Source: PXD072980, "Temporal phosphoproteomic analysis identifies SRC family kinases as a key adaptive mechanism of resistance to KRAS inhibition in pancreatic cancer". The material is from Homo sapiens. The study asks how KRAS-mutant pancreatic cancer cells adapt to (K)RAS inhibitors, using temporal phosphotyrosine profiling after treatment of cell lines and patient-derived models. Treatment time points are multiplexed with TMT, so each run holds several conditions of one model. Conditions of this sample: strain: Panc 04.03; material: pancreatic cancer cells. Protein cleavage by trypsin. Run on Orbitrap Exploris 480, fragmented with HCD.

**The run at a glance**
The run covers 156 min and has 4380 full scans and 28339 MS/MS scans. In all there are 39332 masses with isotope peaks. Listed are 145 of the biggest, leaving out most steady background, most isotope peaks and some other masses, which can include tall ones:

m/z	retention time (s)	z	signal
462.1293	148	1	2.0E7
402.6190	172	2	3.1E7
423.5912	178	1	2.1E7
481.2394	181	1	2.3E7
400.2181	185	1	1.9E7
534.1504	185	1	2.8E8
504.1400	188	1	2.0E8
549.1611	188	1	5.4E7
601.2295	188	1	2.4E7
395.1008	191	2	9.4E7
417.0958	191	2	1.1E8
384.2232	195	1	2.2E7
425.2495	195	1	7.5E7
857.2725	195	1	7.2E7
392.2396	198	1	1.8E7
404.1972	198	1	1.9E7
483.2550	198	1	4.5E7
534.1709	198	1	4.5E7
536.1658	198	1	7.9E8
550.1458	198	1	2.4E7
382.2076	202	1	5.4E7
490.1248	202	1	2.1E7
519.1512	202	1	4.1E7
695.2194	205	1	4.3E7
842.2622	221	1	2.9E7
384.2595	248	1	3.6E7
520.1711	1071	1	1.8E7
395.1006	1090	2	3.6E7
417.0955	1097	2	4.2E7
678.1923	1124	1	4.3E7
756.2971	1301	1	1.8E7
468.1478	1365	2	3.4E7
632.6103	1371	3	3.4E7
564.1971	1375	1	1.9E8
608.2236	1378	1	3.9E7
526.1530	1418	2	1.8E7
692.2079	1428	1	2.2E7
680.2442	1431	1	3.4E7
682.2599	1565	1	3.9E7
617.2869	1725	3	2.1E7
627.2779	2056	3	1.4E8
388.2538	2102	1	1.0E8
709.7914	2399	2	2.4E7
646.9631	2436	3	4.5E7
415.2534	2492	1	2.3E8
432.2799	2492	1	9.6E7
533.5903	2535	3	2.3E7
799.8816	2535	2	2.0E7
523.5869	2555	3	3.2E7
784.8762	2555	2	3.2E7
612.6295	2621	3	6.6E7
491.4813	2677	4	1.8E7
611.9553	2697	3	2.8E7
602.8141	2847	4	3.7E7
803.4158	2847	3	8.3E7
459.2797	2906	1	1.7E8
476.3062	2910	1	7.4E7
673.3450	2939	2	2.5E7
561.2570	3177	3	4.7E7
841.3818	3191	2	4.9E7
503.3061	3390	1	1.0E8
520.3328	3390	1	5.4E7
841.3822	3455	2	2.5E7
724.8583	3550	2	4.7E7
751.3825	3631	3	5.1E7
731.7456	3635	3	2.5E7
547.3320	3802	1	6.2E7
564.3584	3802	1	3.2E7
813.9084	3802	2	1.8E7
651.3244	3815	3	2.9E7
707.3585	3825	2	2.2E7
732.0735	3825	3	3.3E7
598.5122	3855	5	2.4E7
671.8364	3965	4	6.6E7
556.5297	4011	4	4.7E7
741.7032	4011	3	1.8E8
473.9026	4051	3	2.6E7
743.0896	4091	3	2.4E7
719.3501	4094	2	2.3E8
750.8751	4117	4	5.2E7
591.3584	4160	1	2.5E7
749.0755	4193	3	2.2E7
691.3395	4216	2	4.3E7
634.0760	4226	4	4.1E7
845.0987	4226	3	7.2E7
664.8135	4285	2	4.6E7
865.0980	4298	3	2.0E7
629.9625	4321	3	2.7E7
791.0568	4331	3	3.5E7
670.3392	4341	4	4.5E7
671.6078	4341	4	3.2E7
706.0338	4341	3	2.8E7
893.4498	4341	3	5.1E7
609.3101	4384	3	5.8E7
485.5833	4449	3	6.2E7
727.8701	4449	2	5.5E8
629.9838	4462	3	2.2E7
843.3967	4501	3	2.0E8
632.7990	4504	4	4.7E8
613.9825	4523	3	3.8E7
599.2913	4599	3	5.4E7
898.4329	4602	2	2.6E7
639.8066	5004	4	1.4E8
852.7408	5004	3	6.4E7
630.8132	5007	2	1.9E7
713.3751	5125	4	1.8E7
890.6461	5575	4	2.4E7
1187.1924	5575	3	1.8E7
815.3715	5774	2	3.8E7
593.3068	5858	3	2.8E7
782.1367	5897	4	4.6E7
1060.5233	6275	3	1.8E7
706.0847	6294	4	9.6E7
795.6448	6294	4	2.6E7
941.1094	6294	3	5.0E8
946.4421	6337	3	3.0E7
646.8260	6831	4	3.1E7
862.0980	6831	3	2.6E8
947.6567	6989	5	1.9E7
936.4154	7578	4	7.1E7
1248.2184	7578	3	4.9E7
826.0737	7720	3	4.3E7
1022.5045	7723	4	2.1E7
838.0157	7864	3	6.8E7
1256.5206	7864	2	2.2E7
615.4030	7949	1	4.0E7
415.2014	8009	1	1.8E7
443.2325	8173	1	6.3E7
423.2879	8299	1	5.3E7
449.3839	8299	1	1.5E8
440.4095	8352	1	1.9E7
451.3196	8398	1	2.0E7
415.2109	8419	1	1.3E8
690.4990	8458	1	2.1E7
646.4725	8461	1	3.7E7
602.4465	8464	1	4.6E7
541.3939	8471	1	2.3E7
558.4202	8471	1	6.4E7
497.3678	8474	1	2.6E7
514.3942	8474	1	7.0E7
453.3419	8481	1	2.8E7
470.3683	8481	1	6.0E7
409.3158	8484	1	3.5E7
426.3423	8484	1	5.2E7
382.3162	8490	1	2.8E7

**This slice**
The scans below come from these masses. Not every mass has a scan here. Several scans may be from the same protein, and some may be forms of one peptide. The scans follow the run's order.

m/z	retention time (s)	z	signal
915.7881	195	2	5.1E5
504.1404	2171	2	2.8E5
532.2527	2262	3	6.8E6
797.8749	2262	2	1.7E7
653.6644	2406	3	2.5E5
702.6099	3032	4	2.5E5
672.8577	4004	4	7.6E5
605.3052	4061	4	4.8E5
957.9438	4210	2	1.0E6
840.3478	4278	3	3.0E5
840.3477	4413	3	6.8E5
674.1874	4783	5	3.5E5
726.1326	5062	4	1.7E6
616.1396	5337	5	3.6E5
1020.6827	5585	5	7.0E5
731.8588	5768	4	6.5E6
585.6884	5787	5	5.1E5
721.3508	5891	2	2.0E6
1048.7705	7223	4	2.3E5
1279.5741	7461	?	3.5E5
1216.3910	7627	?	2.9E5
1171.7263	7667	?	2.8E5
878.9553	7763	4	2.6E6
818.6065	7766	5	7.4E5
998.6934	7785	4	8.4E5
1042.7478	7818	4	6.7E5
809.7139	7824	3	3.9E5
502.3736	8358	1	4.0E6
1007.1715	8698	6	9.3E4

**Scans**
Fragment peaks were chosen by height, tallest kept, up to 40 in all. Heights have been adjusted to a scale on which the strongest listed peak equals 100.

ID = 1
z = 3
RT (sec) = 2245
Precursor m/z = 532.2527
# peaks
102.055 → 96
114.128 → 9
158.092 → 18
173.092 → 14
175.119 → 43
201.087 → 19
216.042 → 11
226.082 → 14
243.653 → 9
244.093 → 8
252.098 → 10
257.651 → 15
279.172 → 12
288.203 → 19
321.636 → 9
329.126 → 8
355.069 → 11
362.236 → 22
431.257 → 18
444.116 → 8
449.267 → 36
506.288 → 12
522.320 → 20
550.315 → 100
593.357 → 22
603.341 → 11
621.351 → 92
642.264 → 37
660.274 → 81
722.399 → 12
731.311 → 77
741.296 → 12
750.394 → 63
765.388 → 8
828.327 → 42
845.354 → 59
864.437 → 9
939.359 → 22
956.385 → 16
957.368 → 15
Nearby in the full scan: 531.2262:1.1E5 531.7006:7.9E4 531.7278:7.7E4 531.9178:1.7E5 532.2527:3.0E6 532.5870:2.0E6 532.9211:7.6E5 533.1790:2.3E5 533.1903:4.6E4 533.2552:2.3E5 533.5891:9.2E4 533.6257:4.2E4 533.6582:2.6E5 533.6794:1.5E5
Ion assignments: 102.055 [imm E], 158.092 [y1-NH3], 173.092 [internal TA], 175.119 [y1], 201.087 [internal AE], 216.042 [imm Y(ph)], 226.082 [internal EN-H2O], 244.093 [internal EN], 288.203 [y2], 321.636 [y4-H2O^2+], 362.236 [b1], 431.257 [b2-H2O], 444.116 [internal AEY[+79.9663]], 449.267 [b2], 522.320 [a3], 550.315 [b3], 593.357 [a4], 603.341 [b4-H2O], 621.351 [b4], 642.264 [y4-H2O], 660.274 [y4], 722.399 [a5], 731.311 [y5], 750.394 [b5], 828.327 [y6-NH3], 845.354 [y6], 864.437 [b6], 956.385 [y7-H2O], 957.368 [y7-NH3]
Peptide call: [+304.2071]-GSTAENAEY[+79.9663]LR
Probability: 99%

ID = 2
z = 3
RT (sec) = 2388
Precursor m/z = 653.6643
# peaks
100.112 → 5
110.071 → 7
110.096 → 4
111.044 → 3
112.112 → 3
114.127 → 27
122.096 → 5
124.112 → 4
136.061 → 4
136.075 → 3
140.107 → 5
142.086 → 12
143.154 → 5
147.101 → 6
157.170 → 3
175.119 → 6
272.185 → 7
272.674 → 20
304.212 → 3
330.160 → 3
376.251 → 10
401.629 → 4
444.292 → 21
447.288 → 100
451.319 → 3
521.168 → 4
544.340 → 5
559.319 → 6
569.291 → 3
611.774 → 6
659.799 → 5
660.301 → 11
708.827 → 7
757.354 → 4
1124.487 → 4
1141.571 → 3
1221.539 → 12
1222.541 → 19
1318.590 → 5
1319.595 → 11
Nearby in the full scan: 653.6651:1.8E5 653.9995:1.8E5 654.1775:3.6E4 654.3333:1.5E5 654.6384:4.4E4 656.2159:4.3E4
Ion assignments: 376.251 [b1], 451.319 [y1], 544.340 [b3], 659.799 [y8^2+], 1318.590 [y8]
Peptide call: [+304.2071]-APAPIPES[+79.9663]PPS[+79.9663]K[+304.2071]
Probability: 45%
Also possible: [+304.2071]-ASHGHSAESSRQSGTR (15%); something else (40%)
More than one sequence is compatible with the scan.

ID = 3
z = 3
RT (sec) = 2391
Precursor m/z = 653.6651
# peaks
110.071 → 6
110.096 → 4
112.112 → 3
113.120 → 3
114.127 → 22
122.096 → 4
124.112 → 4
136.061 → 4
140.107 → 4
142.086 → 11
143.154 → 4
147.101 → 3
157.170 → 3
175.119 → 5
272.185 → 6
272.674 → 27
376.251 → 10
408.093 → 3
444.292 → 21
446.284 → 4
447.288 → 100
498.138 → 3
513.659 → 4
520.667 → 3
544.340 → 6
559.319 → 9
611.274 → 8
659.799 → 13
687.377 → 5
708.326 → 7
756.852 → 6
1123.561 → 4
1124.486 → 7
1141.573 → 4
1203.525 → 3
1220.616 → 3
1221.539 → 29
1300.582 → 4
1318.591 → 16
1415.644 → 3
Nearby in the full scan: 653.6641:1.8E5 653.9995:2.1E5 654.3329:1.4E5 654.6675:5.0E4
Ion assignments: 376.251 [b1], 544.340 [b3], 659.799 [y8^2+], 708.326 [y9^2+], 1220.616 [y8-H3PO4], 1300.582 [y8-H2O], 1318.591 [y8], 1415.644 [y9]
Peptide call: [+304.2071]-APAPIPES[+79.9663]PPS[+79.9663]K[+304.2071]
Probability: 35%
Also possible: [+304.2071]-ASHGHSAESSRQSGTR (5%); something else (60%)
More than one sequence is compatible with the scan.

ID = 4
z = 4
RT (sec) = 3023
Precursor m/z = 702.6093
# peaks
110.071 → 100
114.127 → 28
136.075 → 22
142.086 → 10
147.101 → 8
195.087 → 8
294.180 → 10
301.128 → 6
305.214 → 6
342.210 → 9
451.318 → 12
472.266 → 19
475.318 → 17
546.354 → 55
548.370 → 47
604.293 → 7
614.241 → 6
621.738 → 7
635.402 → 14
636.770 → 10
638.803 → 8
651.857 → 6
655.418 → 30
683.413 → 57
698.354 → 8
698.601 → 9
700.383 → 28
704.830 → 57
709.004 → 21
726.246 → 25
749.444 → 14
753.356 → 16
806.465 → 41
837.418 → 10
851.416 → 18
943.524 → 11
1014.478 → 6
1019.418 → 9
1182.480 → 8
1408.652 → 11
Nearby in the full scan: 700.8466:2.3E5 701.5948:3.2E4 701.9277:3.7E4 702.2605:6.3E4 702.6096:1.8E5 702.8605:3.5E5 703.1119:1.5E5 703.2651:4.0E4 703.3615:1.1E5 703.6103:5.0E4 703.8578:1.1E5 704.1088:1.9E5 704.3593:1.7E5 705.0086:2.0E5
Ion assignments: 110.071 [imm H], 136.075 [imm Y], 195.087 [internal HG], 294.180 [internal PPV], 301.128 [internal YH], 305.214 [cleaved tag], 342.210 [b4^2+], 451.318 [y1], 472.266 [y6^2+], 475.318 [b2], 546.354 [b3], 548.370 [y2], 604.293 [b8^2+], 635.402 [y3], 638.803 [b9-H2O^2+], 651.857 [y9^2+], 655.418 [a4], 683.413 [b4], 698.354 [p-NH3^4+], 698.601 [p-NH3^4+ 13C], 700.383 [y10^2+], 704.830 [b10^2+], 709.004 [y16^3+], 726.246 [internal PPSY[+79.9663]SN], 749.444 [y4], 753.356 [b11^2+], 806.465 [y5], 851.416 [b13^2+], 943.524 [y6], 1014.478 [y15^2+], 1408.652 [b10]
Peptide call: [+304.2071]-GLAHPPSY[+79.9663]SNPPVYHGNSPK[+304.2071]
Probability: 99%

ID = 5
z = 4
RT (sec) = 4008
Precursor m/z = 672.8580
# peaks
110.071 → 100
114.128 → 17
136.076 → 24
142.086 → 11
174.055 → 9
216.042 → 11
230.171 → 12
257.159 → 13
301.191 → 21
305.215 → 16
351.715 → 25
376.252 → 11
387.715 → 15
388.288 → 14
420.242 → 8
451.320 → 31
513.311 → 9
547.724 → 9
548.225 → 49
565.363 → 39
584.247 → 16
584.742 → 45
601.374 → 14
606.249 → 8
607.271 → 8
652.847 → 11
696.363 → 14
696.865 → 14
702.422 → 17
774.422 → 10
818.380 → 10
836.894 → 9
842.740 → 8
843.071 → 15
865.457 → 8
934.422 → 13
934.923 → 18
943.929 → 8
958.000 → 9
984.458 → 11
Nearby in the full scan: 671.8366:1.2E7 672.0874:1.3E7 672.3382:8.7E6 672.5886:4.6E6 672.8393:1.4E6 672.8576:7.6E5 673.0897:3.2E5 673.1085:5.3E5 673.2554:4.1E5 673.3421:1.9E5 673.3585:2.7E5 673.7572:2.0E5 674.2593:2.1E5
Ion assignments: none made
Peptide call: unassigned

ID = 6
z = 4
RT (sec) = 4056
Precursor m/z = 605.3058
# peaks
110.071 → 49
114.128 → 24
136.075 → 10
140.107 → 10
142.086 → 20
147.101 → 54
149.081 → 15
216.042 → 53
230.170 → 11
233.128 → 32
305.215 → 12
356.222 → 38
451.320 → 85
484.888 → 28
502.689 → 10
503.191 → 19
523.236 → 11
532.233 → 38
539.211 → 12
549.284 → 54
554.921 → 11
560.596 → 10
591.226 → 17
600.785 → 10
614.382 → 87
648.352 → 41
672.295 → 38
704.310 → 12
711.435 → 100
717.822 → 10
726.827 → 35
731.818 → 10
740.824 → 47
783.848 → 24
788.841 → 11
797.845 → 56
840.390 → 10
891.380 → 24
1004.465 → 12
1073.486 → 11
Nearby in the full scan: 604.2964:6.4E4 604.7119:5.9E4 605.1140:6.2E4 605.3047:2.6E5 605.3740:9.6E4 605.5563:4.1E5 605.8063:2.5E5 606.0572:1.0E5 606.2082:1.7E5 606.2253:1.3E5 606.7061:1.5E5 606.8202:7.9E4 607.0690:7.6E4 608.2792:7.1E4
Ion assignments: 110.071 [imm H], 136.075 [imm Y], 216.042 [imm Y(ph)], 305.215 [cleaved tag], 356.222 [y3^2+], 451.320 [y1], 532.233 [b10^3+], 549.284 [b2], 614.382 [y2], 648.352 [b3], 672.295 [b8^2+], 711.435 [y3], 731.818 [b9-H2O^2+], 740.824 [b9^2+], 788.841 [b10-H2O^2+], 797.845 [b10^2+], 891.380 [b4], 1004.465 [b5], 1073.486 [b6-H2O]
Peptide call: [+304.2071]-EDVY[+79.9663]LSHDHNIPYK[+304.2071]
Probability: 99%

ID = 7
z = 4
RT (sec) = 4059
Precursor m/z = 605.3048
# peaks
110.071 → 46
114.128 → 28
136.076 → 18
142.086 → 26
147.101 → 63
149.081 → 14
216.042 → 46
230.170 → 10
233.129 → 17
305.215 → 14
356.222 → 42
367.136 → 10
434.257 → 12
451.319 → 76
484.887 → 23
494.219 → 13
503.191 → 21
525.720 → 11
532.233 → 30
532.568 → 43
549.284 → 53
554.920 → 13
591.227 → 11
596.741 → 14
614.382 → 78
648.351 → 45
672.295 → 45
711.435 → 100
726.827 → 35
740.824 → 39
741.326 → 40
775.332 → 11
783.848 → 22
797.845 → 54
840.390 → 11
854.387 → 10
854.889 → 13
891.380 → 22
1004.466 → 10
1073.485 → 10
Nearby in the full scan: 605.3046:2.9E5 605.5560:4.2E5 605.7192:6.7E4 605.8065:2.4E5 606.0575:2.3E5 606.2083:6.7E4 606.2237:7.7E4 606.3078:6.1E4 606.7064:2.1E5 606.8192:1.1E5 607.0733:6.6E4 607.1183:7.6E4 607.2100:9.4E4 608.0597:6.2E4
The same precursor as scan 6 and at about the same time. The peaks in common include scan 6's b8^2+, b9^2+, b10^2+, b10^3+, y1, y2, y3 and y3^2+.
Ion assignments: 110.071 [imm H], 136.076 [imm Y], 216.042 [imm Y(ph)], 305.215 [cleaved tag], 356.222 [y3^2+], 367.136 [internal DHN], 434.257 [b1], 451.319 [y1], 494.219 [b9^3+], 532.233 [b10^3+], 532.568 [b10^3+ 13C], 549.284 [b2], 614.382 [y2], 648.351 [b3], 672.295 [b8^2+], 711.435 [y3], 740.824 [b9^2+], 741.326 [b9^2+ 13C], 797.845 [b10^2+], 854.387 [b11^2+], 854.889 [b11^2+ 13C], 891.380 [b4], 1004.466 [b5], 1073.485 [b6-H2O]
Peptide call: [+304.2071]-EDVY[+79.9663]LSHDHNIPYK[+304.2071]
Probability: 99%

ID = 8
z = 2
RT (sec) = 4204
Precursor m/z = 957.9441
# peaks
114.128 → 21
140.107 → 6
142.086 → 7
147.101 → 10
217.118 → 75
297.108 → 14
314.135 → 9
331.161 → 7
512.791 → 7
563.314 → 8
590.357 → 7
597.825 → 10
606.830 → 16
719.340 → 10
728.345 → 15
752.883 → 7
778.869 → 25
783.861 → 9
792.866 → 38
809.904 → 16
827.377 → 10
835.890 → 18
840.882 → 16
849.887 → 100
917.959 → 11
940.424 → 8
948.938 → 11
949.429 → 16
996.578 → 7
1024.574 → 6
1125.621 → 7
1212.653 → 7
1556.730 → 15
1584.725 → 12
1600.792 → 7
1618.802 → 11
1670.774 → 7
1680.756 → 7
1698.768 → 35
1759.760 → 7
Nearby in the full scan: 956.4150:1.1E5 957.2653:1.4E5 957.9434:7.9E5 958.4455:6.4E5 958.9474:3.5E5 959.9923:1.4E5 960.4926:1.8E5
Ion assignments: 217.118 [y2], 314.135 [y3-NH3], 331.161 [y3], 512.791 [b6^2+], 563.314 [b7^2+], 590.357 [b2], 597.825 [b8-H2O^2+], 606.830 [b8^2+], 719.340 [b9-H2O^2+], 728.345 [b9^2+], 783.861 [b10-H2O^2+], 792.866 [b10^2+], 840.882 [b11-H2O^2+], 849.887 [b11^2+], 948.938 [p-H2O^2+], 949.429 [p-NH3^2+], 996.578 [a6], 1024.574 [b6], 1125.621 [b7], 1212.653 [b8], 1556.730 [a10], 1584.725 [b10], 1670.774 [a11], 1680.756 [b11-H2O], 1698.768 [b11]
Peptide call: [+304.2071]-ERLSSFTSY[+79.9663]ENPT
Probability: 98%

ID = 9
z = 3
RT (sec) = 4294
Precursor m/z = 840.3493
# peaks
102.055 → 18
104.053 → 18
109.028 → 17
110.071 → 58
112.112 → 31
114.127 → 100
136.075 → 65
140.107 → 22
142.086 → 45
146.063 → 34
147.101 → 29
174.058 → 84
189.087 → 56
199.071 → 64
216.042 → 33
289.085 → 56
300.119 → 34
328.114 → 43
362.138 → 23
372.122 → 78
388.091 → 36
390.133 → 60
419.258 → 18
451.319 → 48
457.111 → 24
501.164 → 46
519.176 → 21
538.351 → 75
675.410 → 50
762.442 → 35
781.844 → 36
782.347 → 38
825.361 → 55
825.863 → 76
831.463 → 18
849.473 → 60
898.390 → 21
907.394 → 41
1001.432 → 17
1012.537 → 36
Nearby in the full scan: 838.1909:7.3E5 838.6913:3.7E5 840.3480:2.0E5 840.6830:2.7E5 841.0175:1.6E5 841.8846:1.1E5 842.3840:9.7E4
Ion assignments: 102.055 [imm E], 104.053 [imm M], 110.071 [imm H], 136.075 [imm Y], 146.063 [a1], 174.058 [b1], 189.087 [internal ST], 216.042 [imm Y(ph)], 289.085 [b2], 362.138 [a3], 372.122 [b3-H2O], 388.091 [internal SGY[+79.9663]], 390.133 [b3], 451.319 [y1], 501.164 [b4-H2O], 519.176 [b4], 538.351 [y2], 675.410 [y3], 762.442 [y4], 781.844 [y10^2+], 782.347 [y10^2+ 13C], 825.361 [y11^2+], 825.863 [y11^2+ 13C], 831.463 [y5-H2O], 849.473 [y5], 1012.537 [y6]
Peptide call: [+42.0106]-MDTESTYSGY[+79.9663]SYYSSHSK[+304.2071]
Probability: 70%
Also possible: [+42.0106]-MDTESTYSGYSY[+79.9663]YSSHSK[+304.2071] (25%)
Localization is not certain.

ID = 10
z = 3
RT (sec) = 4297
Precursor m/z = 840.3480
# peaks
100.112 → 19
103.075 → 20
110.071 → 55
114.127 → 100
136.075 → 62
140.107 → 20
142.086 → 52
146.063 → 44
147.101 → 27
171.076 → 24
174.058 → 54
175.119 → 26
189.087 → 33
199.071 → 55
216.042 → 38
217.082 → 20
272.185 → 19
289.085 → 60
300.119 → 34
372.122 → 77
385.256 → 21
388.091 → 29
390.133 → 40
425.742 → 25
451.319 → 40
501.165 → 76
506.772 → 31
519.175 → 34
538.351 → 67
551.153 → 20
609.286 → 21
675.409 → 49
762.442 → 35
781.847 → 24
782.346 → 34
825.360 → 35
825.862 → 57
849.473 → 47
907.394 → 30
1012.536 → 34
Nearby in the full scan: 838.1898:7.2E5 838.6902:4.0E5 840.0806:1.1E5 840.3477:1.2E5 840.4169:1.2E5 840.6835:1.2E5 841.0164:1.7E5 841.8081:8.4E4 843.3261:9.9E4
Ion assignments: 110.071 [imm H], 136.075 [imm Y], 146.063 [a1], 171.076 [internal ST-H2O], 174.058 [b1], 189.087 [internal ST], 199.071 [internal DT-H2O], 216.042 [imm Y(ph)], 217.082 [internal DT], 289.085 [b2], 372.122 [b3-H2O], 388.091 [internal SGY[+79.9663]], 390.133 [b3], 451.319 [y1], 501.165 [b4-H2O], 506.772 [y6^2+], 519.175 [b4], 538.351 [y2], 551.153 [internal YSGY[+79.9663]], 675.409 [y3], 762.442 [y4], 781.847 [y10^2+], 782.346 [y10^2+ 13C], 825.360 [y11^2+], 825.862 [y11^2+ 13C], 849.473 [y5], 1012.536 [y6]
Peptide call: [+42.0106]-MDTESTYSGY[+79.9663]SYYSSHSK[+304.2071]
Probability: 65%
Also possible: [+42.0106]-MDTESTYSGYSY[+79.9663]YSSHSK[+304.2071] (30%); [+42.0106]-MDTESTYSGYS[+79.9663]YYSSHSK[+304.2071] (5%)
Localization is not certain.

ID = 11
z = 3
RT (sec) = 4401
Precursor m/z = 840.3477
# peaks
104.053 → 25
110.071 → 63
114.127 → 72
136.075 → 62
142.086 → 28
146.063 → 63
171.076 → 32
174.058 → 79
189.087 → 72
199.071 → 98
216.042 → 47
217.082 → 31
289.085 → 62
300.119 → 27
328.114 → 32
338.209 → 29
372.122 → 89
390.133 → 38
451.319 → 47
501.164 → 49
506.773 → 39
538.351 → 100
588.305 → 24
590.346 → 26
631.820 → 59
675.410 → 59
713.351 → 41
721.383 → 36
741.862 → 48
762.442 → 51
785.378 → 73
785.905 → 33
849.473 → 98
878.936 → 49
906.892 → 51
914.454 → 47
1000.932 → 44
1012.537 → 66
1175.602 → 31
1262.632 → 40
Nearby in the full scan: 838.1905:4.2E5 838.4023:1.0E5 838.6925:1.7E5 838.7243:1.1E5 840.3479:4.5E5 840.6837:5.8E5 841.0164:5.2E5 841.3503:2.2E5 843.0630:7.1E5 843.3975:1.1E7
Ion assignments: 104.053 [imm M], 110.071 [imm H], 136.075 [imm Y], 146.063 [a1], 171.076 [internal ST-H2O], 174.058 [b1], 189.087 [internal ST], 199.071 [internal DT-H2O], 216.042 [imm Y(ph)], 217.082 [internal DT], 289.085 [b2], 338.209 [y3^2+], 372.122 [b3-H2O], 390.133 [b3], 451.319 [y1], 501.164 [b4-H2O], 506.773 [y6^2+], 538.351 [y2], 588.305 [y7^2+], 631.820 [y8^2+], 675.410 [y3], 713.351 [y9^2+], 741.862 [y10^2+], 762.442 [y4], 785.378 [y11^2+], 849.473 [y5], 906.892 [y12^2+], 1000.932 [y14^2+], 1012.537 [y6], 1175.602 [y7], 1262.632 [y8]
Peptide call: [+42.0106]-MDTESTY[+79.9663]SGYSYYSSHSK[+304.2071]
Probability: 95%

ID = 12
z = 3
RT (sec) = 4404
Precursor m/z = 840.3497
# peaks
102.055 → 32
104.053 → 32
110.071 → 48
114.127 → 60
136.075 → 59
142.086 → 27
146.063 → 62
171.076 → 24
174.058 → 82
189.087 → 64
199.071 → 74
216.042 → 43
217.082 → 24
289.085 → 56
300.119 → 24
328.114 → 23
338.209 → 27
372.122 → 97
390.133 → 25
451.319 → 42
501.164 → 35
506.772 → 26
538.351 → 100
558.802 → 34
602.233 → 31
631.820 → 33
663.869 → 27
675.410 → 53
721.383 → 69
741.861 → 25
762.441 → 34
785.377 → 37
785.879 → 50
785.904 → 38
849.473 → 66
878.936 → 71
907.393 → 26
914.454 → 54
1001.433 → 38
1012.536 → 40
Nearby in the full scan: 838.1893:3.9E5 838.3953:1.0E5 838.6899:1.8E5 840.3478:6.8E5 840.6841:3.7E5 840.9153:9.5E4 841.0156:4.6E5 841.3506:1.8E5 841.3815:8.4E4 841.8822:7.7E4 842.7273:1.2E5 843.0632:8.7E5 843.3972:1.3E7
The same precursor as scan 11 and at about the same time. The peaks in common include scan 11's y3^2+, y4, y5, y6, y6^2+, y8^2+, y10^2+ and y11^2+.
Ion assignments: 102.055 [imm E], 104.053 [imm M], 110.071 [imm H], 136.075 [imm Y], 146.063 [a1], 171.076 [internal ST-H2O], 174.058 [b1], 189.087 [internal ST], 199.071 [internal DT-H2O], 216.042 [imm Y(ph)], 217.082 [internal DT], 289.085 [b2], 338.209 [y3^2+], 372.122 [b3-H2O], 390.133 [b3], 451.319 [y1], 501.164 [b4-H2O], 506.772 [y6^2+], 538.351 [y2], 631.820 [y8^2+], 675.410 [y3], 741.861 [y10^2+], 762.441 [y4], 785.377 [y11^2+], 785.879 [y11^2+ 13C], 849.473 [y5], 1012.536 [y6]
Peptide call: [+42.0106]-MDTESTY[+79.9663]SGYSYYSSHSK[+304.2071]
Probability: 65%
Also possible: [+42.0106]-MDTEST[+79.9663]YSGYSYYSSHSK[+304.2071] (20%); [+42.0106]-MDTES[+79.9663]TYSGYSYYSSHSK[+304.2071] (15%)
Localization is not certain.

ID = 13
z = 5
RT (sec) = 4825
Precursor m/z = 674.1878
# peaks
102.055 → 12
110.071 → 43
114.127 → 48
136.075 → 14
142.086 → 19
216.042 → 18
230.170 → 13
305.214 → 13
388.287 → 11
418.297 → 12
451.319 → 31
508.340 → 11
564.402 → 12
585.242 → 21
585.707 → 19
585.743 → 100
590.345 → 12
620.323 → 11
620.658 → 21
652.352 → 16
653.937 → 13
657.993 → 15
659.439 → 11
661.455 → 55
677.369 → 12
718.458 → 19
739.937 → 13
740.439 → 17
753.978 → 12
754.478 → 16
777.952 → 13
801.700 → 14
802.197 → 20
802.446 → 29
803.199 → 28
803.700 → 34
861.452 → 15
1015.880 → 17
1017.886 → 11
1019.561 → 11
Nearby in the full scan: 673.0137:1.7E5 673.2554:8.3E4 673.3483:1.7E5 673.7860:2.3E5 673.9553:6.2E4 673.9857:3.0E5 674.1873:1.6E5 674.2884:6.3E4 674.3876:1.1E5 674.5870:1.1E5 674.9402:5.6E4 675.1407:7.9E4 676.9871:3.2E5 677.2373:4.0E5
Ion assignments: 102.055 [imm E], 110.071 [imm H], 136.075 [imm Y], 216.042 [imm Y(ph)], 305.214 [cleaved tag], 418.297 [b1], 451.319 [y1], 564.402 [y2], 620.323 [b10^3+], 620.658 [b10^3+ 13C], 653.937 [y7^2+], 659.439 [b4], 661.455 [y3], 718.458 [y8^2+], 739.937 [b8^2+], 740.439 [b8^2+ 13C], 753.978 [y9^2+], 754.478 [y9^2+ 13C], 861.452 [b9^2+]
Peptide call: [+304.2071]-LLGAEEK[+304.2071]EY[+79.9663]HAEGGK[+304.2071]VPIK[+304.2071] isolated at M+2
Probability: 99%

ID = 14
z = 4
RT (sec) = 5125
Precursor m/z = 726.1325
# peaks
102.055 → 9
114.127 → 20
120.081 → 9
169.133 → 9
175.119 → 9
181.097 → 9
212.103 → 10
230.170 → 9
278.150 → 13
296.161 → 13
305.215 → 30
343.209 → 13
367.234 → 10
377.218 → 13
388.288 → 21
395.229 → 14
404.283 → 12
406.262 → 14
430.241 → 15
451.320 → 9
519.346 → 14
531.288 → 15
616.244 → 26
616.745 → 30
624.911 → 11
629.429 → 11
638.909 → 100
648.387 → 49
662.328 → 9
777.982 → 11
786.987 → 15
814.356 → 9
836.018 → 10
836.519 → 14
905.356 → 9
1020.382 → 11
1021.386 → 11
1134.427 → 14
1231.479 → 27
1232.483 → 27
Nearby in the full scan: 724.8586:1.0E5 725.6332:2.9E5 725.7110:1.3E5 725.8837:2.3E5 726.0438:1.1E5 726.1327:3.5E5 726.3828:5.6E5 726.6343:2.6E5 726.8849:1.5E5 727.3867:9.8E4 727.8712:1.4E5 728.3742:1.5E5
Ion assignments: 102.055 [imm E], 175.119 [y1], 212.103 [internal PN], 278.150 [internal PPT-H2O], 296.161 [internal PPT], 305.215 [cleaved tag], 343.209 [y3], 395.229 [internal PPTV], 406.262 [b1], 430.241 [y4], 519.346 [b2], 531.288 [y5], 616.244 [y10^2+], 616.745 [y10^2+ 13C], 629.429 [internal PVK[+304.2071]], 638.909 [b6^2+], 648.387 [b3], 662.328 [y6], 836.018 [b10^2+], 836.519 [b10^2+ 13C], 905.356 [y7], 1020.382 [y8], 1021.386 [y8 13C], 1134.427 [y9], 1231.479 [y10], 1232.483 [y10 13C]
Peptide call: [+304.2071]-TLEPVK[+304.2071]PPTVPNDY[+79.9663]MTSPAR
Probability: 99%

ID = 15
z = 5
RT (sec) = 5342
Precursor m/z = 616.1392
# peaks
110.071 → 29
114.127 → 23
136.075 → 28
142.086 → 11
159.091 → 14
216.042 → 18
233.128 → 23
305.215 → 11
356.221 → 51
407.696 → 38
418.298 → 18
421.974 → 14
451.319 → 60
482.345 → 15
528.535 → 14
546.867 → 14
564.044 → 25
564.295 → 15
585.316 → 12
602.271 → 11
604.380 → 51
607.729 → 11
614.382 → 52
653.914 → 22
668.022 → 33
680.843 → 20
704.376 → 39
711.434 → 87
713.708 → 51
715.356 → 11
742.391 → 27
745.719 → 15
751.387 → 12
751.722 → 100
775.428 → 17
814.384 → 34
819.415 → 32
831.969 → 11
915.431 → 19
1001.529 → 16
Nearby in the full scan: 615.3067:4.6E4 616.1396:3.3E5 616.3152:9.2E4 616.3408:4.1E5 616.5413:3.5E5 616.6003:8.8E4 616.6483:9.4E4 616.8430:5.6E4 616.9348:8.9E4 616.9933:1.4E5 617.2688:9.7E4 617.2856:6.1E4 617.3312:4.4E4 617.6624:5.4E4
Relative to scan 6, this peptide measures about 658.47 Da heavier. Recurring here: scan 6's y1, y2, y3 and y3^2+. Shifted by that mass, divided by the ion's charge: that scan's b8^2+ to 1001.529 (b11^2+ here), b10^3+ to 751.722 (b13^3+ here).
Ion assignments: 110.071 [imm H], 136.075 [imm Y], 216.042 [imm Y(ph)], 305.215 [cleaved tag], 356.221 [y3^2+], 418.298 [b1], 451.319 [y1], 482.345 [b3^2+], 546.867 [b4^2+], 604.380 [b5^2+], 614.382 [y2], 653.914 [b6^2+], 668.022 [b11^3+], 711.434 [y3], 713.708 [b12^3+], 751.722 [b13^3+], 775.428 [b7^2+], 831.969 [b8^2+], 1001.529 [b11^2+]
Peptide call: [+304.2071]-LIK[+304.2071]EDVY[+79.9663]LSHDHNIPYK[+304.2071]
Probability: 99%

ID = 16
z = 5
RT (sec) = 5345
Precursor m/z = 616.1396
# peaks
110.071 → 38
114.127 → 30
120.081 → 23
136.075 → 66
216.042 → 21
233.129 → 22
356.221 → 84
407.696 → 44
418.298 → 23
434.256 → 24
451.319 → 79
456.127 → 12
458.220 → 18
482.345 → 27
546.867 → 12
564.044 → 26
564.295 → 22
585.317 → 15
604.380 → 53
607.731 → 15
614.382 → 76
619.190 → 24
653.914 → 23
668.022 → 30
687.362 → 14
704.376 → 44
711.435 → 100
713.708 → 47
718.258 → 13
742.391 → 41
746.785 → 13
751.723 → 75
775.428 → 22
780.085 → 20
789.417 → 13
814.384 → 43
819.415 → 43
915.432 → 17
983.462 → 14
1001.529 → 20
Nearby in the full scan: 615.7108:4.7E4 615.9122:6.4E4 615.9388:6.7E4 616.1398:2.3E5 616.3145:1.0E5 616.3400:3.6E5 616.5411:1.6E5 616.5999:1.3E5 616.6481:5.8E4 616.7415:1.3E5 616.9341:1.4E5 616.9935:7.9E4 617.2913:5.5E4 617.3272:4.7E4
The same precursor as scan 15 and at about the same time. Shared peaks include that scan's b11^2+, b11^3+, b12^3+, b13^3+, y1, y2, y3 and y3^2+.
Ion assignments: 110.071 [imm H], 136.075 [imm Y], 216.042 [imm Y(ph)], 356.221 [y3^2+], 418.298 [b1], 451.319 [y1], 482.345 [b3^2+], 546.867 [b4^2+], 604.380 [b5^2+], 614.382 [y2], 653.914 [b6^2+], 668.022 [b11^3+], 711.435 [y3], 713.708 [b12^3+], 751.723 [b13^3+], 775.428 [b7^2+], 789.417 [b14^3+], 1001.529 [b11^2+]
Peptide call: [+304.2071]-LIK[+304.2071]EDVY[+79.9663]LSHDHNIPYK[+304.2071]
Probability: 99%

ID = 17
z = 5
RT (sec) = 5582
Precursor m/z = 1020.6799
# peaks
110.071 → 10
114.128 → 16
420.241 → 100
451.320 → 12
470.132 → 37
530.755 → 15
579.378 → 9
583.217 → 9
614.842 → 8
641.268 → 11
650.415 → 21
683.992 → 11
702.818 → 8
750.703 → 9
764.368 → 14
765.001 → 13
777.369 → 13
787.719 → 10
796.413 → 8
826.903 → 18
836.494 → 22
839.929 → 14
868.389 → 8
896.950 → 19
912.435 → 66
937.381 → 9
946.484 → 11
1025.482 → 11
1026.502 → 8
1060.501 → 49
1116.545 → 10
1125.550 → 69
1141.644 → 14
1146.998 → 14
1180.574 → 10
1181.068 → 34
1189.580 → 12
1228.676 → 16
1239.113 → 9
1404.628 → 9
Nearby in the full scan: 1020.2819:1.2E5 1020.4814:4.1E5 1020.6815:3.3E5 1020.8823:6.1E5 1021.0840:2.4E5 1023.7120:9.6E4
Ion assignments: 110.071 [imm H], 420.241 [b1], 451.320 [y1], 470.132 [internal PEY[+79.9663]], 530.755 [b6^2+], 579.378 [y2], 583.217 [internal PEY[+79.9663]L], 614.842 [y8^2+], 641.268 [internal PHYQD], 650.415 [y3], 683.992 [b16^3+], 750.703 [y17^3+], 765.001 [b17^3+], 777.369 [b11^2+], 796.413 [y11^2+], 826.903 [b12^2+], 836.494 [y4], 839.929 [y12^2+], 896.950 [y13^2+], 912.435 [b14^2+], 946.484 [y14^2+], 1025.482 [b16^2+], 1026.502 [y15^2+], 1060.501 [b6], 1116.545 [y17-H2O^2+], 1125.550 [y17^2+], 1141.644 [y7], 1146.998 [b17^2+], 1180.574 [y18-H2O^2+], 1181.068 [y18-NH3^2+], 1189.580 [y18^2+], 1228.676 [y8], 1239.113 [y19^2+]
Peptide call: [+304.2071]-DPHYQDPHSTAVGNPEY[+79.9663]LN[+0.9840]TVQPTC[+57.0215]VNSTFDSPAHWAQK[+304.2071] isolated at M+1
Probability: 50%
Also possible: [+304.2071]-DPHYQDPHSTAVGNPEY[+79.9663]LNTVQPTC[+57.0215]VNSTFDSPAHWAQK[+304.2071] isolated at M+2 (35%); something else (15%)
A deamidated peptide is hard to tell from a heavier isotope of the unmodified one.

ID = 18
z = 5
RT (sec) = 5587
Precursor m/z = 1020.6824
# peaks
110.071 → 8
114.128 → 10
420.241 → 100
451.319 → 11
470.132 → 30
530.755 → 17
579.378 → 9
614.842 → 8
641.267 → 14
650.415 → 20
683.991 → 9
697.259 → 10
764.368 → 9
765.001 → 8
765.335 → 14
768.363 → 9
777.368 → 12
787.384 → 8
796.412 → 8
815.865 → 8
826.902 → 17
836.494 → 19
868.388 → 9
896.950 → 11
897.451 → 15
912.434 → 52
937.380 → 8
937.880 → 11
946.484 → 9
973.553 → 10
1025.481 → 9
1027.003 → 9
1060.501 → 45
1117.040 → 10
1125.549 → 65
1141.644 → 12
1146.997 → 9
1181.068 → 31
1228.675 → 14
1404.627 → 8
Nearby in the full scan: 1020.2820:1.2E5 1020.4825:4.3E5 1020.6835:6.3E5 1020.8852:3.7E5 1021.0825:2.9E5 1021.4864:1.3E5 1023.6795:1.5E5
Ion assignments: 110.071 [imm H], 420.241 [b1], 451.319 [y1], 470.132 [internal PEY[+79.9663]], 530.755 [b6^2+], 579.378 [y2], 614.842 [y8^2+], 641.267 [internal PHYQD], 650.415 [y3], 683.991 [b16^3+], 697.259 [internal PEY[+79.9663]LN], 765.001 [b17^3+], 765.335 [b17^3+ 13C], 768.363 [b11-H2O^2+], 777.368 [b11^2+], 796.412 [y11^2+], 826.902 [b12^2+], 836.494 [y4], 896.950 [y13^2+], 897.451 [y13^2+ 13C], 912.434 [b14^2+], 946.484 [y14^2+], 973.553 [y5], 1025.481 [b16^2+], 1060.501 [b6], 1117.040 [y17-NH3^2+], 1125.549 [y17^2+], 1141.644 [y7], 1146.997 [b17^2+], 1181.068 [y18-NH3^2+], 1228.675 [y8]
Peptide call: [+304.2071]-DPHYQDPHSTAVGNPEY[+79.9663]LNTVQPTC[+57.0215]VNSTFDSPAHWAQK[+304.2071] isolated at M+2
Probability: 85%
Also possible: something else (15%)

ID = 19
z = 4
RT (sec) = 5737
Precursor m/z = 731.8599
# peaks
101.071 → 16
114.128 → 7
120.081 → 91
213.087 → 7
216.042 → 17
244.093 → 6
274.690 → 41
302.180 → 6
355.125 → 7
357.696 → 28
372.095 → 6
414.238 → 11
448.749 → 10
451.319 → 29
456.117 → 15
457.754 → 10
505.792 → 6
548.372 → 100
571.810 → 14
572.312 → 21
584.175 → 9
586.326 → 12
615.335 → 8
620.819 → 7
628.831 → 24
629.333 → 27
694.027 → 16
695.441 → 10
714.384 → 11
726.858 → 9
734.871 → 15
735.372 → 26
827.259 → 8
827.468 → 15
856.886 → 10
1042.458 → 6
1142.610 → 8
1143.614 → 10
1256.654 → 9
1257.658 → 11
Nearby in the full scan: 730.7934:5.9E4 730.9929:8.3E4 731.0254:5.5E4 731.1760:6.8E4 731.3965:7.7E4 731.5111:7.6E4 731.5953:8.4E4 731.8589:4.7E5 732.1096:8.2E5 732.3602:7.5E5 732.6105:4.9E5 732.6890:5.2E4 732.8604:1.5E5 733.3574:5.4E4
Ion assignments: 101.071 [imm Q], 120.081 [imm F], 213.087 [internal PD], 216.042 [imm Y(ph)], 244.093 [internal QD], 274.690 [y2^2+], 357.696 [b4^2+], 372.095 [internal Y[+79.9663]Q], 414.238 [b5^2+], 448.749 [b6-H2O^2+], 451.319 [y1], 456.117 [internal PDY[+79.9663]], 457.754 [b6^2+], 548.372 [y2], 571.810 [b8^2+], 584.175 [internal PDY[+79.9663]Q], 586.326 [b3], 628.831 [b9^2+], 629.333 [b9^2+ 13C], 695.441 [y3], 714.384 [b4], 734.871 [b11^2+], 735.372 [b11^2+ 13C], 827.259 [internal PDY[+79.9663]QQD], 827.468 [b5], 1142.610 [b8], 1143.614 [b8 13C], 1256.654 [b9], 1257.658 [b9 13C]
Peptide call: [+304.2071]-GSHQISLDNPDY[+79.9663]QQDFFPK[+304.2071]
Probability: 99%

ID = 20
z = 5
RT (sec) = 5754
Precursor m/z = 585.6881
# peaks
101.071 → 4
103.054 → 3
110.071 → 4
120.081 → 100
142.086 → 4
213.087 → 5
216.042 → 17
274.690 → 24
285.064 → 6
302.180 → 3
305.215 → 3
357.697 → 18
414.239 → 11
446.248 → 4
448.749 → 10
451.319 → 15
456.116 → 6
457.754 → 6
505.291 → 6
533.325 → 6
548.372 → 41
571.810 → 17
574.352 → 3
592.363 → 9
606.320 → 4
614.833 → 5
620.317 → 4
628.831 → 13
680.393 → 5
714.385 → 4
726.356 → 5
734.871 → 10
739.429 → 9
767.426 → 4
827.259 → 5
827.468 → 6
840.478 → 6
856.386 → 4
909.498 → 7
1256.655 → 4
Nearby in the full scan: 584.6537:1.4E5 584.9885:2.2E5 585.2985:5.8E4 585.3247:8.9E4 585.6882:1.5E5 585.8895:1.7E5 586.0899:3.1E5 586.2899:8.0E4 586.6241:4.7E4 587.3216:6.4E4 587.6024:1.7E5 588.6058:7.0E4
The same neutral mass as scan 19, at another charge and at about the same time. The peaks in common include scan 19's b6^2+, b8^2+, b9, b9^2+, b11^2+, y1, y2 and y2^2+.
Ion assignments: 101.071 [imm Q], 110.071 [imm H], 120.081 [imm F], 213.087 [internal PD], 216.042 [imm Y(ph)], 274.690 [y2^2+], 305.215 [cleaved tag], 357.697 [b4^2+], 414.239 [b5^2+], 448.749 [b6-H2O^2+], 451.319 [y1], 456.116 [internal PDY[+79.9663]], 457.754 [b6^2+], 505.291 [b7-H2O^2+], 548.372 [y2], 571.810 [b8^2+], 620.317 [b9-NH3^2+], 628.831 [b9^2+], 714.385 [b4], 726.356 [b11-NH3^2+], 734.871 [b11^2+], 827.259 [internal PDY[+79.9663]QQD], 827.468 [b5], 856.386 [b12^2+], 1256.655 [b9]
Peptide call: [+304.2071]-GSHQISLDNPDY[+79.9663]QQDFFPK[+304.2071]
Probability: 99%

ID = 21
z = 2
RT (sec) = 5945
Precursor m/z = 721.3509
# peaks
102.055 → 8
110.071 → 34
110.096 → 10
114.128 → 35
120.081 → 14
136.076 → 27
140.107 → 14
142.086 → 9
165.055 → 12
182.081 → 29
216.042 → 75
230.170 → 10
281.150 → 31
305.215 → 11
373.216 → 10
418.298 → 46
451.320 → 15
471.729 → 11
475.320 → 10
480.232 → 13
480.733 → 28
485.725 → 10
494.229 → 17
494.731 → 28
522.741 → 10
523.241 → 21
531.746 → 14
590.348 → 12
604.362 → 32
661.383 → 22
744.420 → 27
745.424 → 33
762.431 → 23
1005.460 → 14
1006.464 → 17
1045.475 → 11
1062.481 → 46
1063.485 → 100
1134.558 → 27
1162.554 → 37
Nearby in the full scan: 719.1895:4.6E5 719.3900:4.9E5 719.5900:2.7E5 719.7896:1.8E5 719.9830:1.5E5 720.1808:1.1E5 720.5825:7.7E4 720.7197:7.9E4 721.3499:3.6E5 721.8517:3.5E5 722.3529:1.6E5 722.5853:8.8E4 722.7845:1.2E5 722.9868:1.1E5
Ion assignments: 102.055 [imm E], 136.076 [imm Y], 182.081 [y1], 216.042 [imm Y(ph)], 281.150 [y2], 305.215 [cleaved tag], 418.298 [b1], 475.320 [b2], 604.362 [b3], 661.383 [b4], 744.420 [b5-H2O], 762.431 [b5], 1005.460 [b6], 1006.464 [b6 13C], 1062.481 [b7]
Peptide call: [+304.2071]-IGEGTY[+79.9663]GVVY
Probability: 99%

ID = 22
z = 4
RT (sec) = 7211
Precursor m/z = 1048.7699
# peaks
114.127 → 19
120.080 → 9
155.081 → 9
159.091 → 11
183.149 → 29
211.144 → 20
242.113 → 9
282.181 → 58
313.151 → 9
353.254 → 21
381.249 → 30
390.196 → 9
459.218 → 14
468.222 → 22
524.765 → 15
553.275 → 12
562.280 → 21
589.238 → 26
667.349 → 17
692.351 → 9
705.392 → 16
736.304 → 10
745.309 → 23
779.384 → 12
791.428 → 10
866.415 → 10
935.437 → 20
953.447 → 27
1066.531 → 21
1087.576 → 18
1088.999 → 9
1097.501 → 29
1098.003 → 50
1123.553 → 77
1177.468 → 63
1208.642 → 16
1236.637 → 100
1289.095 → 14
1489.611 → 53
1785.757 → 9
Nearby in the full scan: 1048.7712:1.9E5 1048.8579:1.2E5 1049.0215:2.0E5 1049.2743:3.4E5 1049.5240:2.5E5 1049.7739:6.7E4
Ion assignments: 155.081 [internal GP], 183.149 [internal IP-CO], 211.144 [internal IP], 242.113 [internal PGS], 282.181 [internal PIA], 313.151 [internal APGS], 381.249 [internal IGIP], 589.238 [y10^2+], 692.351 [b4], 736.304 [y14-H2O^2+], 745.309 [y14^2+], 779.384 [b5], 866.415 [b6], 935.437 [b7-H2O], 953.447 [b7], 1066.531 [b8], 1097.501 [y22^2+], 1098.003 [y22^2+ 13C], 1123.553 [b9], 1177.468 [y10], 1208.642 [a10], 1236.637 [b10], 1489.611 [y14], 1785.757 [y18]
Peptide call: [+304.2071]-ENSGSSSIGIPIAVPTPSPPTIGPAAPGSAPGSQY[+79.9663]GTMTR
Probability: 90%

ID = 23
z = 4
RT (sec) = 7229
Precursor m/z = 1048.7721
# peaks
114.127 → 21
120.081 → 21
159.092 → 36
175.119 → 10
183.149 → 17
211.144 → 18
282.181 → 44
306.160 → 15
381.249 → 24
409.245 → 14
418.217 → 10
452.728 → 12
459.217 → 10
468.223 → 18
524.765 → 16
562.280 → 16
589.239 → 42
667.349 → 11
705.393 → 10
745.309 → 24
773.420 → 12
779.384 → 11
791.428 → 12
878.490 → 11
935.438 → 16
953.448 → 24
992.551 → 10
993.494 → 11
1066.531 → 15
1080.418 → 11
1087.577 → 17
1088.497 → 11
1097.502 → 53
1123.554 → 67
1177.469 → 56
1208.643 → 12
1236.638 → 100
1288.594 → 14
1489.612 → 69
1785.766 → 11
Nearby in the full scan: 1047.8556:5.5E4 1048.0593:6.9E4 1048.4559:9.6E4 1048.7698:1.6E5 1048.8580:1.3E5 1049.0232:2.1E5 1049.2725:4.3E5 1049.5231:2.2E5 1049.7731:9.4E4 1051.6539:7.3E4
Same precursor as scan 22 and at about the same time. Recurring here: that scan's b9, b10, y10, y10^2+, y14, y14^2+, y18 and y22^2+.
Ion assignments: 175.119 [y1], 183.149 [internal IP-CO], 211.144 [internal IP], 282.181 [internal PIA], 381.249 [internal IGIP], 409.245 [internal PPTI], 589.239 [y10^2+], 745.309 [y14^2+], 779.384 [b5], 935.438 [b7-H2O], 953.448 [b7], 1066.531 [b8], 1080.418 [y9], 1088.497 [y22-H2O^2+], 1097.502 [y22^2+], 1123.554 [b9], 1177.469 [y10], 1208.643 [a10], 1236.638 [b10], 1288.594 [y26^2+], 1489.612 [y14], 1785.766 [y18]
Peptide call: [+304.2071]-ENSGSSSIGIPIAVPTPSPPTIGPAAPGSAPGSQY[+79.9663]GTMTR
Probability: 90%

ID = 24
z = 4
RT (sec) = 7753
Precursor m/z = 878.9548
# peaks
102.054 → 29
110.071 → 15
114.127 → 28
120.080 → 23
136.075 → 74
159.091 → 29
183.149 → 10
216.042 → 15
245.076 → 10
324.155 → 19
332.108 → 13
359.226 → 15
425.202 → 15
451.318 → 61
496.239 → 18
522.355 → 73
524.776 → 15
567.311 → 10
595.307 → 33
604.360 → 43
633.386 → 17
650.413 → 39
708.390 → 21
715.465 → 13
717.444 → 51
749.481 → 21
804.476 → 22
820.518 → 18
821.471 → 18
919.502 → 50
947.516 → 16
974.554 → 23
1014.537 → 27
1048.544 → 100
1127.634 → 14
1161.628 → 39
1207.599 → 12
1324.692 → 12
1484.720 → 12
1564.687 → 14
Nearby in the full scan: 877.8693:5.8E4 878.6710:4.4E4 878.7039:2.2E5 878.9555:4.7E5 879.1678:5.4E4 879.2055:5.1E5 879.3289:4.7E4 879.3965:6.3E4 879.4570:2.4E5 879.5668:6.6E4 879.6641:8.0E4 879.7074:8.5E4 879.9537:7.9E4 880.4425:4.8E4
Ion assignments: 102.054 [imm E], 136.075 [imm Y], 216.042 [imm Y(ph)], 245.076 [internal DE], 324.155 [internal PPE], 332.108 [internal SDE], 425.202 [internal PPET], 451.318 [y1], 496.239 [internal PPETA], 522.355 [y2], 595.307 [internal PPETAV], 604.360 [b3], 633.386 [y3-NH3], 650.413 [y3], 717.444 [b4], 749.481 [y4], 804.476 [b5], 820.518 [y5], 919.502 [b6], 1014.537 [y16^2+], 1048.544 [b7], 1161.628 [b8], 1207.599 [y8], 1324.692 [b9], 1484.720 [b10]
Peptide call: [+304.2071]-EGILSDEIYC[+57.0215]PPETAVLLGSY[+79.9663]AVQAK[+304.2071] isolated at M+1
Probability: 70%
Also possible: [+304.2071]-EGILSDEIYC[+57.0215]PPET[+79.9663]AVLLGSYAVQAK[+304.2071] isolated at M+1 (20%)
Localization is not certain.

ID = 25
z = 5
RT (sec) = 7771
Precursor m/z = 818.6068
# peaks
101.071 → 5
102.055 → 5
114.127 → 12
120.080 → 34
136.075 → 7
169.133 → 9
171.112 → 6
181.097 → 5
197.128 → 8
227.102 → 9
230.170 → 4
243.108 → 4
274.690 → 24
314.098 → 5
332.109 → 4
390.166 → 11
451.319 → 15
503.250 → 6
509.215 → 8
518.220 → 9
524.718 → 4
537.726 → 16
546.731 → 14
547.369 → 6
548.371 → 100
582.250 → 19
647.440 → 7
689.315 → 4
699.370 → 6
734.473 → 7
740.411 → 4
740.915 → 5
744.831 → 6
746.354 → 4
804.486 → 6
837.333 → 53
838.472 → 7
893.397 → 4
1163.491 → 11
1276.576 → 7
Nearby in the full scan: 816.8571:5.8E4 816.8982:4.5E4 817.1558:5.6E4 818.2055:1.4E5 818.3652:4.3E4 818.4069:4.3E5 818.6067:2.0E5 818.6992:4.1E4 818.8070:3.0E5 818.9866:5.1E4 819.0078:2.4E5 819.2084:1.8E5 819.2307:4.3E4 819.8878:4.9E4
Ion assignments: 101.071 [imm Q], 102.055 [imm E], 120.080 [imm F], 136.075 [imm Y], 169.133 [internal PV-CO], 197.128 [internal PV], 227.102 [internal PE], 243.108 [internal NQ], 274.690 [y2^2+], 314.098 [internal EDS-H2O], 332.109 [internal EDS], 390.166 [internal PEY], 451.319 [y1], 503.250 [internal PEYI], 548.371 [y2], 647.440 [y3], 699.370 [internal PVPEYI], 734.473 [y4], 837.333 [b4], 1163.491 [b8], 1276.576 [b9]
Peptide call: [+304.2071]-Y[+79.9663]SSDPTGALTEDSIDDTFLPVPEYINQSVPK[+304.2071] isolated at M+2
Probability: 55%
Also possible: something else (45%)

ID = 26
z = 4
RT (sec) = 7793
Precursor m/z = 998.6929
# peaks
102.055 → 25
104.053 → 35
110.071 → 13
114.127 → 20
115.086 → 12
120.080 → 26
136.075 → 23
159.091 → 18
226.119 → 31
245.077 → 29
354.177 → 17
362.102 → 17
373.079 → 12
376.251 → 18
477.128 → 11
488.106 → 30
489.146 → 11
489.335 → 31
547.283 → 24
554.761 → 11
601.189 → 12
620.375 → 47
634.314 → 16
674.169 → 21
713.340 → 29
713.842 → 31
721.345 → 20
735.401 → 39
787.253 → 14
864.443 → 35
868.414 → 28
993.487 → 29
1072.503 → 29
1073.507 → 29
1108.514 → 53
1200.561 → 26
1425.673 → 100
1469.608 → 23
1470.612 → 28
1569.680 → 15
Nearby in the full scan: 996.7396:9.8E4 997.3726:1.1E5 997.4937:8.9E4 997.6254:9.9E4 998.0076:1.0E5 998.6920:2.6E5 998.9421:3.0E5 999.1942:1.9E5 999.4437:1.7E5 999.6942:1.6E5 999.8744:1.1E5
Ion assignments: 102.055 [imm E], 104.053 [imm M], 120.080 [imm F], 136.075 [imm Y], 226.119 [internal PQ], 245.077 [internal DE], 354.177 [internal PQQ], 362.102 [internal DMD], 373.079 [internal EY[+79.9663]], 376.251 [b1], 477.128 [internal DMDD], 488.106 [internal DEY[+79.9663]], 489.146 [internal DEED], 489.335 [b2], 547.283 [y5], 601.189 [internal DEY[+79.9663]L], 620.375 [b3], 634.314 [y6], 713.340 [y13^2+], 713.842 [y13^2+ 13C], 721.345 [y7], 735.401 [b4], 864.443 [b5], 868.414 [y8], 993.487 [b6], 1072.503 [y10], 1073.507 [y10 13C], 1108.514 [b7], 1200.561 [y11], 1425.673 [y13], 1469.608 [b10], 1470.612 [b10 13C]
Peptide call: [+304.2071]-ALMDEEDMDDVVDADEY[+79.9663]LIPQQGFFSSPSTSR
Probability: 90%

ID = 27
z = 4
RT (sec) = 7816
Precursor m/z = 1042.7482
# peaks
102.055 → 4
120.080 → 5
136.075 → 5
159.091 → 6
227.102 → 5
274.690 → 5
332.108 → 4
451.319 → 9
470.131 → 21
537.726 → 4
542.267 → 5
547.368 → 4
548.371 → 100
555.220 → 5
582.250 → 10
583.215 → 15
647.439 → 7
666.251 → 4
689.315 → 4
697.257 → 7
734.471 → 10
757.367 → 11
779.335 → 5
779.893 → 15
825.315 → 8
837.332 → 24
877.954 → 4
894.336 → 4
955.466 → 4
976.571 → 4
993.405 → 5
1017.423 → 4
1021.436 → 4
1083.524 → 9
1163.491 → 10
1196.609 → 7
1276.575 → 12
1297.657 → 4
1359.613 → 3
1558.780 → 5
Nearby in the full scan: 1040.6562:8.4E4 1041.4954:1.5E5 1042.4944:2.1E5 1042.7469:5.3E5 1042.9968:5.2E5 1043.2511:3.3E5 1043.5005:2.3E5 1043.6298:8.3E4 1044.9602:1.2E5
Ion assignments: 102.055 [imm E], 120.080 [imm F], 136.075 [imm Y], 227.102 [internal PE], 274.690 [y2^2+], 332.108 [internal EDS], 451.319 [y1], 470.131 [internal PEY[+79.9663]], 548.371 [y2], 583.215 [internal PEY[+79.9663]I], 647.439 [y3], 666.251 [internal PVPEY[+79.9663]], 697.257 [internal PEY[+79.9663]IN], 734.471 [y4], 779.335 [internal PVPEY[+79.9663]I], 779.893 [y10^2+], 825.315 [internal PEY[+79.9663]INQ], 837.332 [b4], 877.954 [y12^2+], 976.571 [y6], 1017.423 [b6-H2O], 1163.491 [b8], 1276.575 [b9], 1359.613 [b10-H2O], 1558.780 [y10]
Peptide call: [+304.2071]-Y[+79.9663]SSDPTGALTEDSIDDTFLPVPEY[+79.9663]INQSVPK[+304.2071] isolated at M+1
Probability: 90%

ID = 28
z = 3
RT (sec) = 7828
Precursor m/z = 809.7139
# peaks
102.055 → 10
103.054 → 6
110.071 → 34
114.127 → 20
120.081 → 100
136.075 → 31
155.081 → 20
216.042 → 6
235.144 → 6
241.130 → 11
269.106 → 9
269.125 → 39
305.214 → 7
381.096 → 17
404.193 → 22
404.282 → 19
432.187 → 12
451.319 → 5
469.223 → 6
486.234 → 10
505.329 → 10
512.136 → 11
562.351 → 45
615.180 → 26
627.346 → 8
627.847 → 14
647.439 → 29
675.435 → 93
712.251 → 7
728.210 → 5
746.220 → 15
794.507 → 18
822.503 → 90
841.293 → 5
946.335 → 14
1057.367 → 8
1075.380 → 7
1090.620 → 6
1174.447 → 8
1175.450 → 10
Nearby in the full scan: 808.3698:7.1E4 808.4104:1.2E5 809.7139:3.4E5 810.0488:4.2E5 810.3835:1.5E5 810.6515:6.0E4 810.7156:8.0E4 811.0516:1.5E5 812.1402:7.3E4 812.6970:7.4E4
Ion assignments: 102.055 [imm E], 110.071 [imm H], 120.081 [imm F], 136.075 [imm Y], 155.081 [internal PG], 216.042 [imm Y(ph)], 269.106 [internal MH], 269.125 [internal PGN], 305.214 [cleaved tag], 381.096 [internal HY[+79.9663]], 404.282 [b1], 432.187 [internal PGNY], 469.223 [internal SIMH], 505.329 [b2], 512.136 [internal MHY[+79.9663]], 562.351 [b3], 615.180 [y4], 647.439 [a4], 675.435 [b4], 728.210 [y5-H2O], 746.220 [y5], 794.507 [a5], 822.503 [b5], 841.293 [y6-H2O], 946.335 [y7], 1057.367 [y8-H2O], 1075.380 [y8], 1090.620 [b8], 1174.447 [y9], 1175.450 [y9 13C]
Peptide call: [+304.2071]-VTGLFPGNYVESIMHY[+79.9663]TD
Probability: 99%

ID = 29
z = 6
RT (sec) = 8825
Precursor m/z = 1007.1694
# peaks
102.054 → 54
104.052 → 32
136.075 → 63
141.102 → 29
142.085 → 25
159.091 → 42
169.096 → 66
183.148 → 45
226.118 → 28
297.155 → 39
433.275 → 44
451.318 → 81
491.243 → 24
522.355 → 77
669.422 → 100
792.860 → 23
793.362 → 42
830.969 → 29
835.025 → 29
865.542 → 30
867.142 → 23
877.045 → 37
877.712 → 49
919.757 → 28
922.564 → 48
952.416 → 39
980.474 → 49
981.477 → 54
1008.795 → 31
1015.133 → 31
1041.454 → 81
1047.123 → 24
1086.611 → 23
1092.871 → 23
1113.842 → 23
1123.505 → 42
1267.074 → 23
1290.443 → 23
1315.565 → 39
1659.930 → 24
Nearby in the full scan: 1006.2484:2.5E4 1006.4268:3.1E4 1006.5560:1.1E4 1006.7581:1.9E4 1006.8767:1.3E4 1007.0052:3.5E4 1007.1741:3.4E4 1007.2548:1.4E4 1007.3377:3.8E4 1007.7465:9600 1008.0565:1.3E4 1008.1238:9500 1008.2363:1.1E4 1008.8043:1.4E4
Ion assignments: none made
Peptide call: unassigned

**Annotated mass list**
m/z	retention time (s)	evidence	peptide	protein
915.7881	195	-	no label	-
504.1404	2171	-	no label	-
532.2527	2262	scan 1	[+304.2071]-GSTAENAEY[+79.9663]LR	EGFR
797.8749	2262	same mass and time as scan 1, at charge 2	[+304.2071]-GSTAENAEY[+79.9663]LR	EGFR
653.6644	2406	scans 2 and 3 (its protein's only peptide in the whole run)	[+304.2071]-APAPIPES[+79.9663]PPS[+79.9663]K[+304.2071] (only a guess)	FCAMR, if the peptide is right (rests on one peptide)
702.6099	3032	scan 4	[+304.2071]-GLAHPPSY[+79.9663]SNPPVYHGNSPK[+304.2071]	USP6NL
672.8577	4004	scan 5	no label	-
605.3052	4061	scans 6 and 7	[+304.2071]-EDVY[+79.9663]LSHDHNIPYK[+304.2071]	PTK6
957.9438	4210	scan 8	[+304.2071]-ERLSSFTSY[+79.9663]ENPT	PTK6
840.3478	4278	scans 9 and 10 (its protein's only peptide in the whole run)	[+42.0106]-MDTESTYSGY[+79.9663]SYYSSHSK[+304.2071] (site uncertain)	VANGL1 (rests on one peptide)
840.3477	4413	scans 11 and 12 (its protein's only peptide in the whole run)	[+42.0106]-MDTESTY[+79.9663]SGYSYYSSHSK[+304.2071]	VANGL1 (rests on one peptide)
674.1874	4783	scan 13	[+304.2071]-LLGAEEK[+304.2071]EY[+79.9663]HAEGGK[+304.2071]VPIK[+304.2071] isolated at M+2	EGFR
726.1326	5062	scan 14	[+304.2071]-TLEPVK[+304.2071]PPTVPNDY[+79.9663]MTSPAR	ABI1 (or a close relative)
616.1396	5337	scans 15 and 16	[+304.2071]-LIK[+304.2071]EDVY[+79.9663]LSHDHNIPYK[+304.2071]	PTK6
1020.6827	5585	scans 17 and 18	[+304.2071]-DPHYQDPHSTAVGNPEY[+79.9663]LNTVQPTC[+57.0215]VNSTFDSPAHWAQK[+304.2071] isolated at M+2	EGFR
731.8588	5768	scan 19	[+304.2071]-GSHQISLDNPDY[+79.9663]QQDFFPK[+304.2071]	EGFR
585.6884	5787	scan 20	[+304.2071]-GSHQISLDNPDY[+79.9663]QQDFFPK[+304.2071]	EGFR
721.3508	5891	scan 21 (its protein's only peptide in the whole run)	[+304.2071]-IGEGTY[+79.9663]GVVY	CDK2 (or a close relative) (rests on one peptide)
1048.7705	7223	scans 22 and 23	[+304.2071]-ENSGSSSIGIPIAVPTPSPPTIGPAAPGSAPGSQY[+79.9663]GTMTR	ABI1
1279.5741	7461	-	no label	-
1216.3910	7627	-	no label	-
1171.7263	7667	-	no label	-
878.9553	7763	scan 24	[+304.2071]-EGILSDEIYC[+57.0215]PPETAVLLGSY[+79.9663]AVQAK[+304.2071] isolated at M+1 (site uncertain)	EZR
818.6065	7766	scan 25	[+304.2071]-Y[+79.9663]SSDPTGALTEDSIDDTFLPVPEYINQSVPK[+304.2071] isolated at M+2 (uncertain)	EGFR, if the peptide is right
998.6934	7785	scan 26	[+304.2071]-ALMDEEDMDDVVDADEY[+79.9663]LIPQQGFFSSPSTSR	EGFR
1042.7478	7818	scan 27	[+304.2071]-Y[+79.9663]SSDPTGALTEDSIDDTFLPVPEY[+79.9663]INQSVPK[+304.2071] isolated at M+1	EGFR
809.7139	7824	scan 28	[+304.2071]-VTGLFPGNYVESIMHY[+79.9663]TD	ABI1 (or a close relative)
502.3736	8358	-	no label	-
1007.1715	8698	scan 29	no label	-

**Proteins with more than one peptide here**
- Scans 1, 13, 17, 18, 19, 20, 26 and 27: 6 peptides of Epidermal growth factor receptor (EGFR, P00533). These scans cover residues 861-879, 1000-1031, 1069-1099, 1122-1179 and 1189-1199 of its 1210 residues. Scan 25 may belong here too.
- Scans 6, 7, 8, 15 and 16: 3 peptides of Protein-tyrosine kinase 6 (PTK6, Q13882). These scans cover residues 336-352 and 439-451 of its 451 residues.
- Scans 14, 22, 23 and 28: 3 peptides of Isoform 3 of Abl interactor 1 (ABI1, Q8IZP0-3). These scans cover residues 200-219, 250-289 and 435-452 of its 452 residues. 2 of the peptides could also come from a close relative.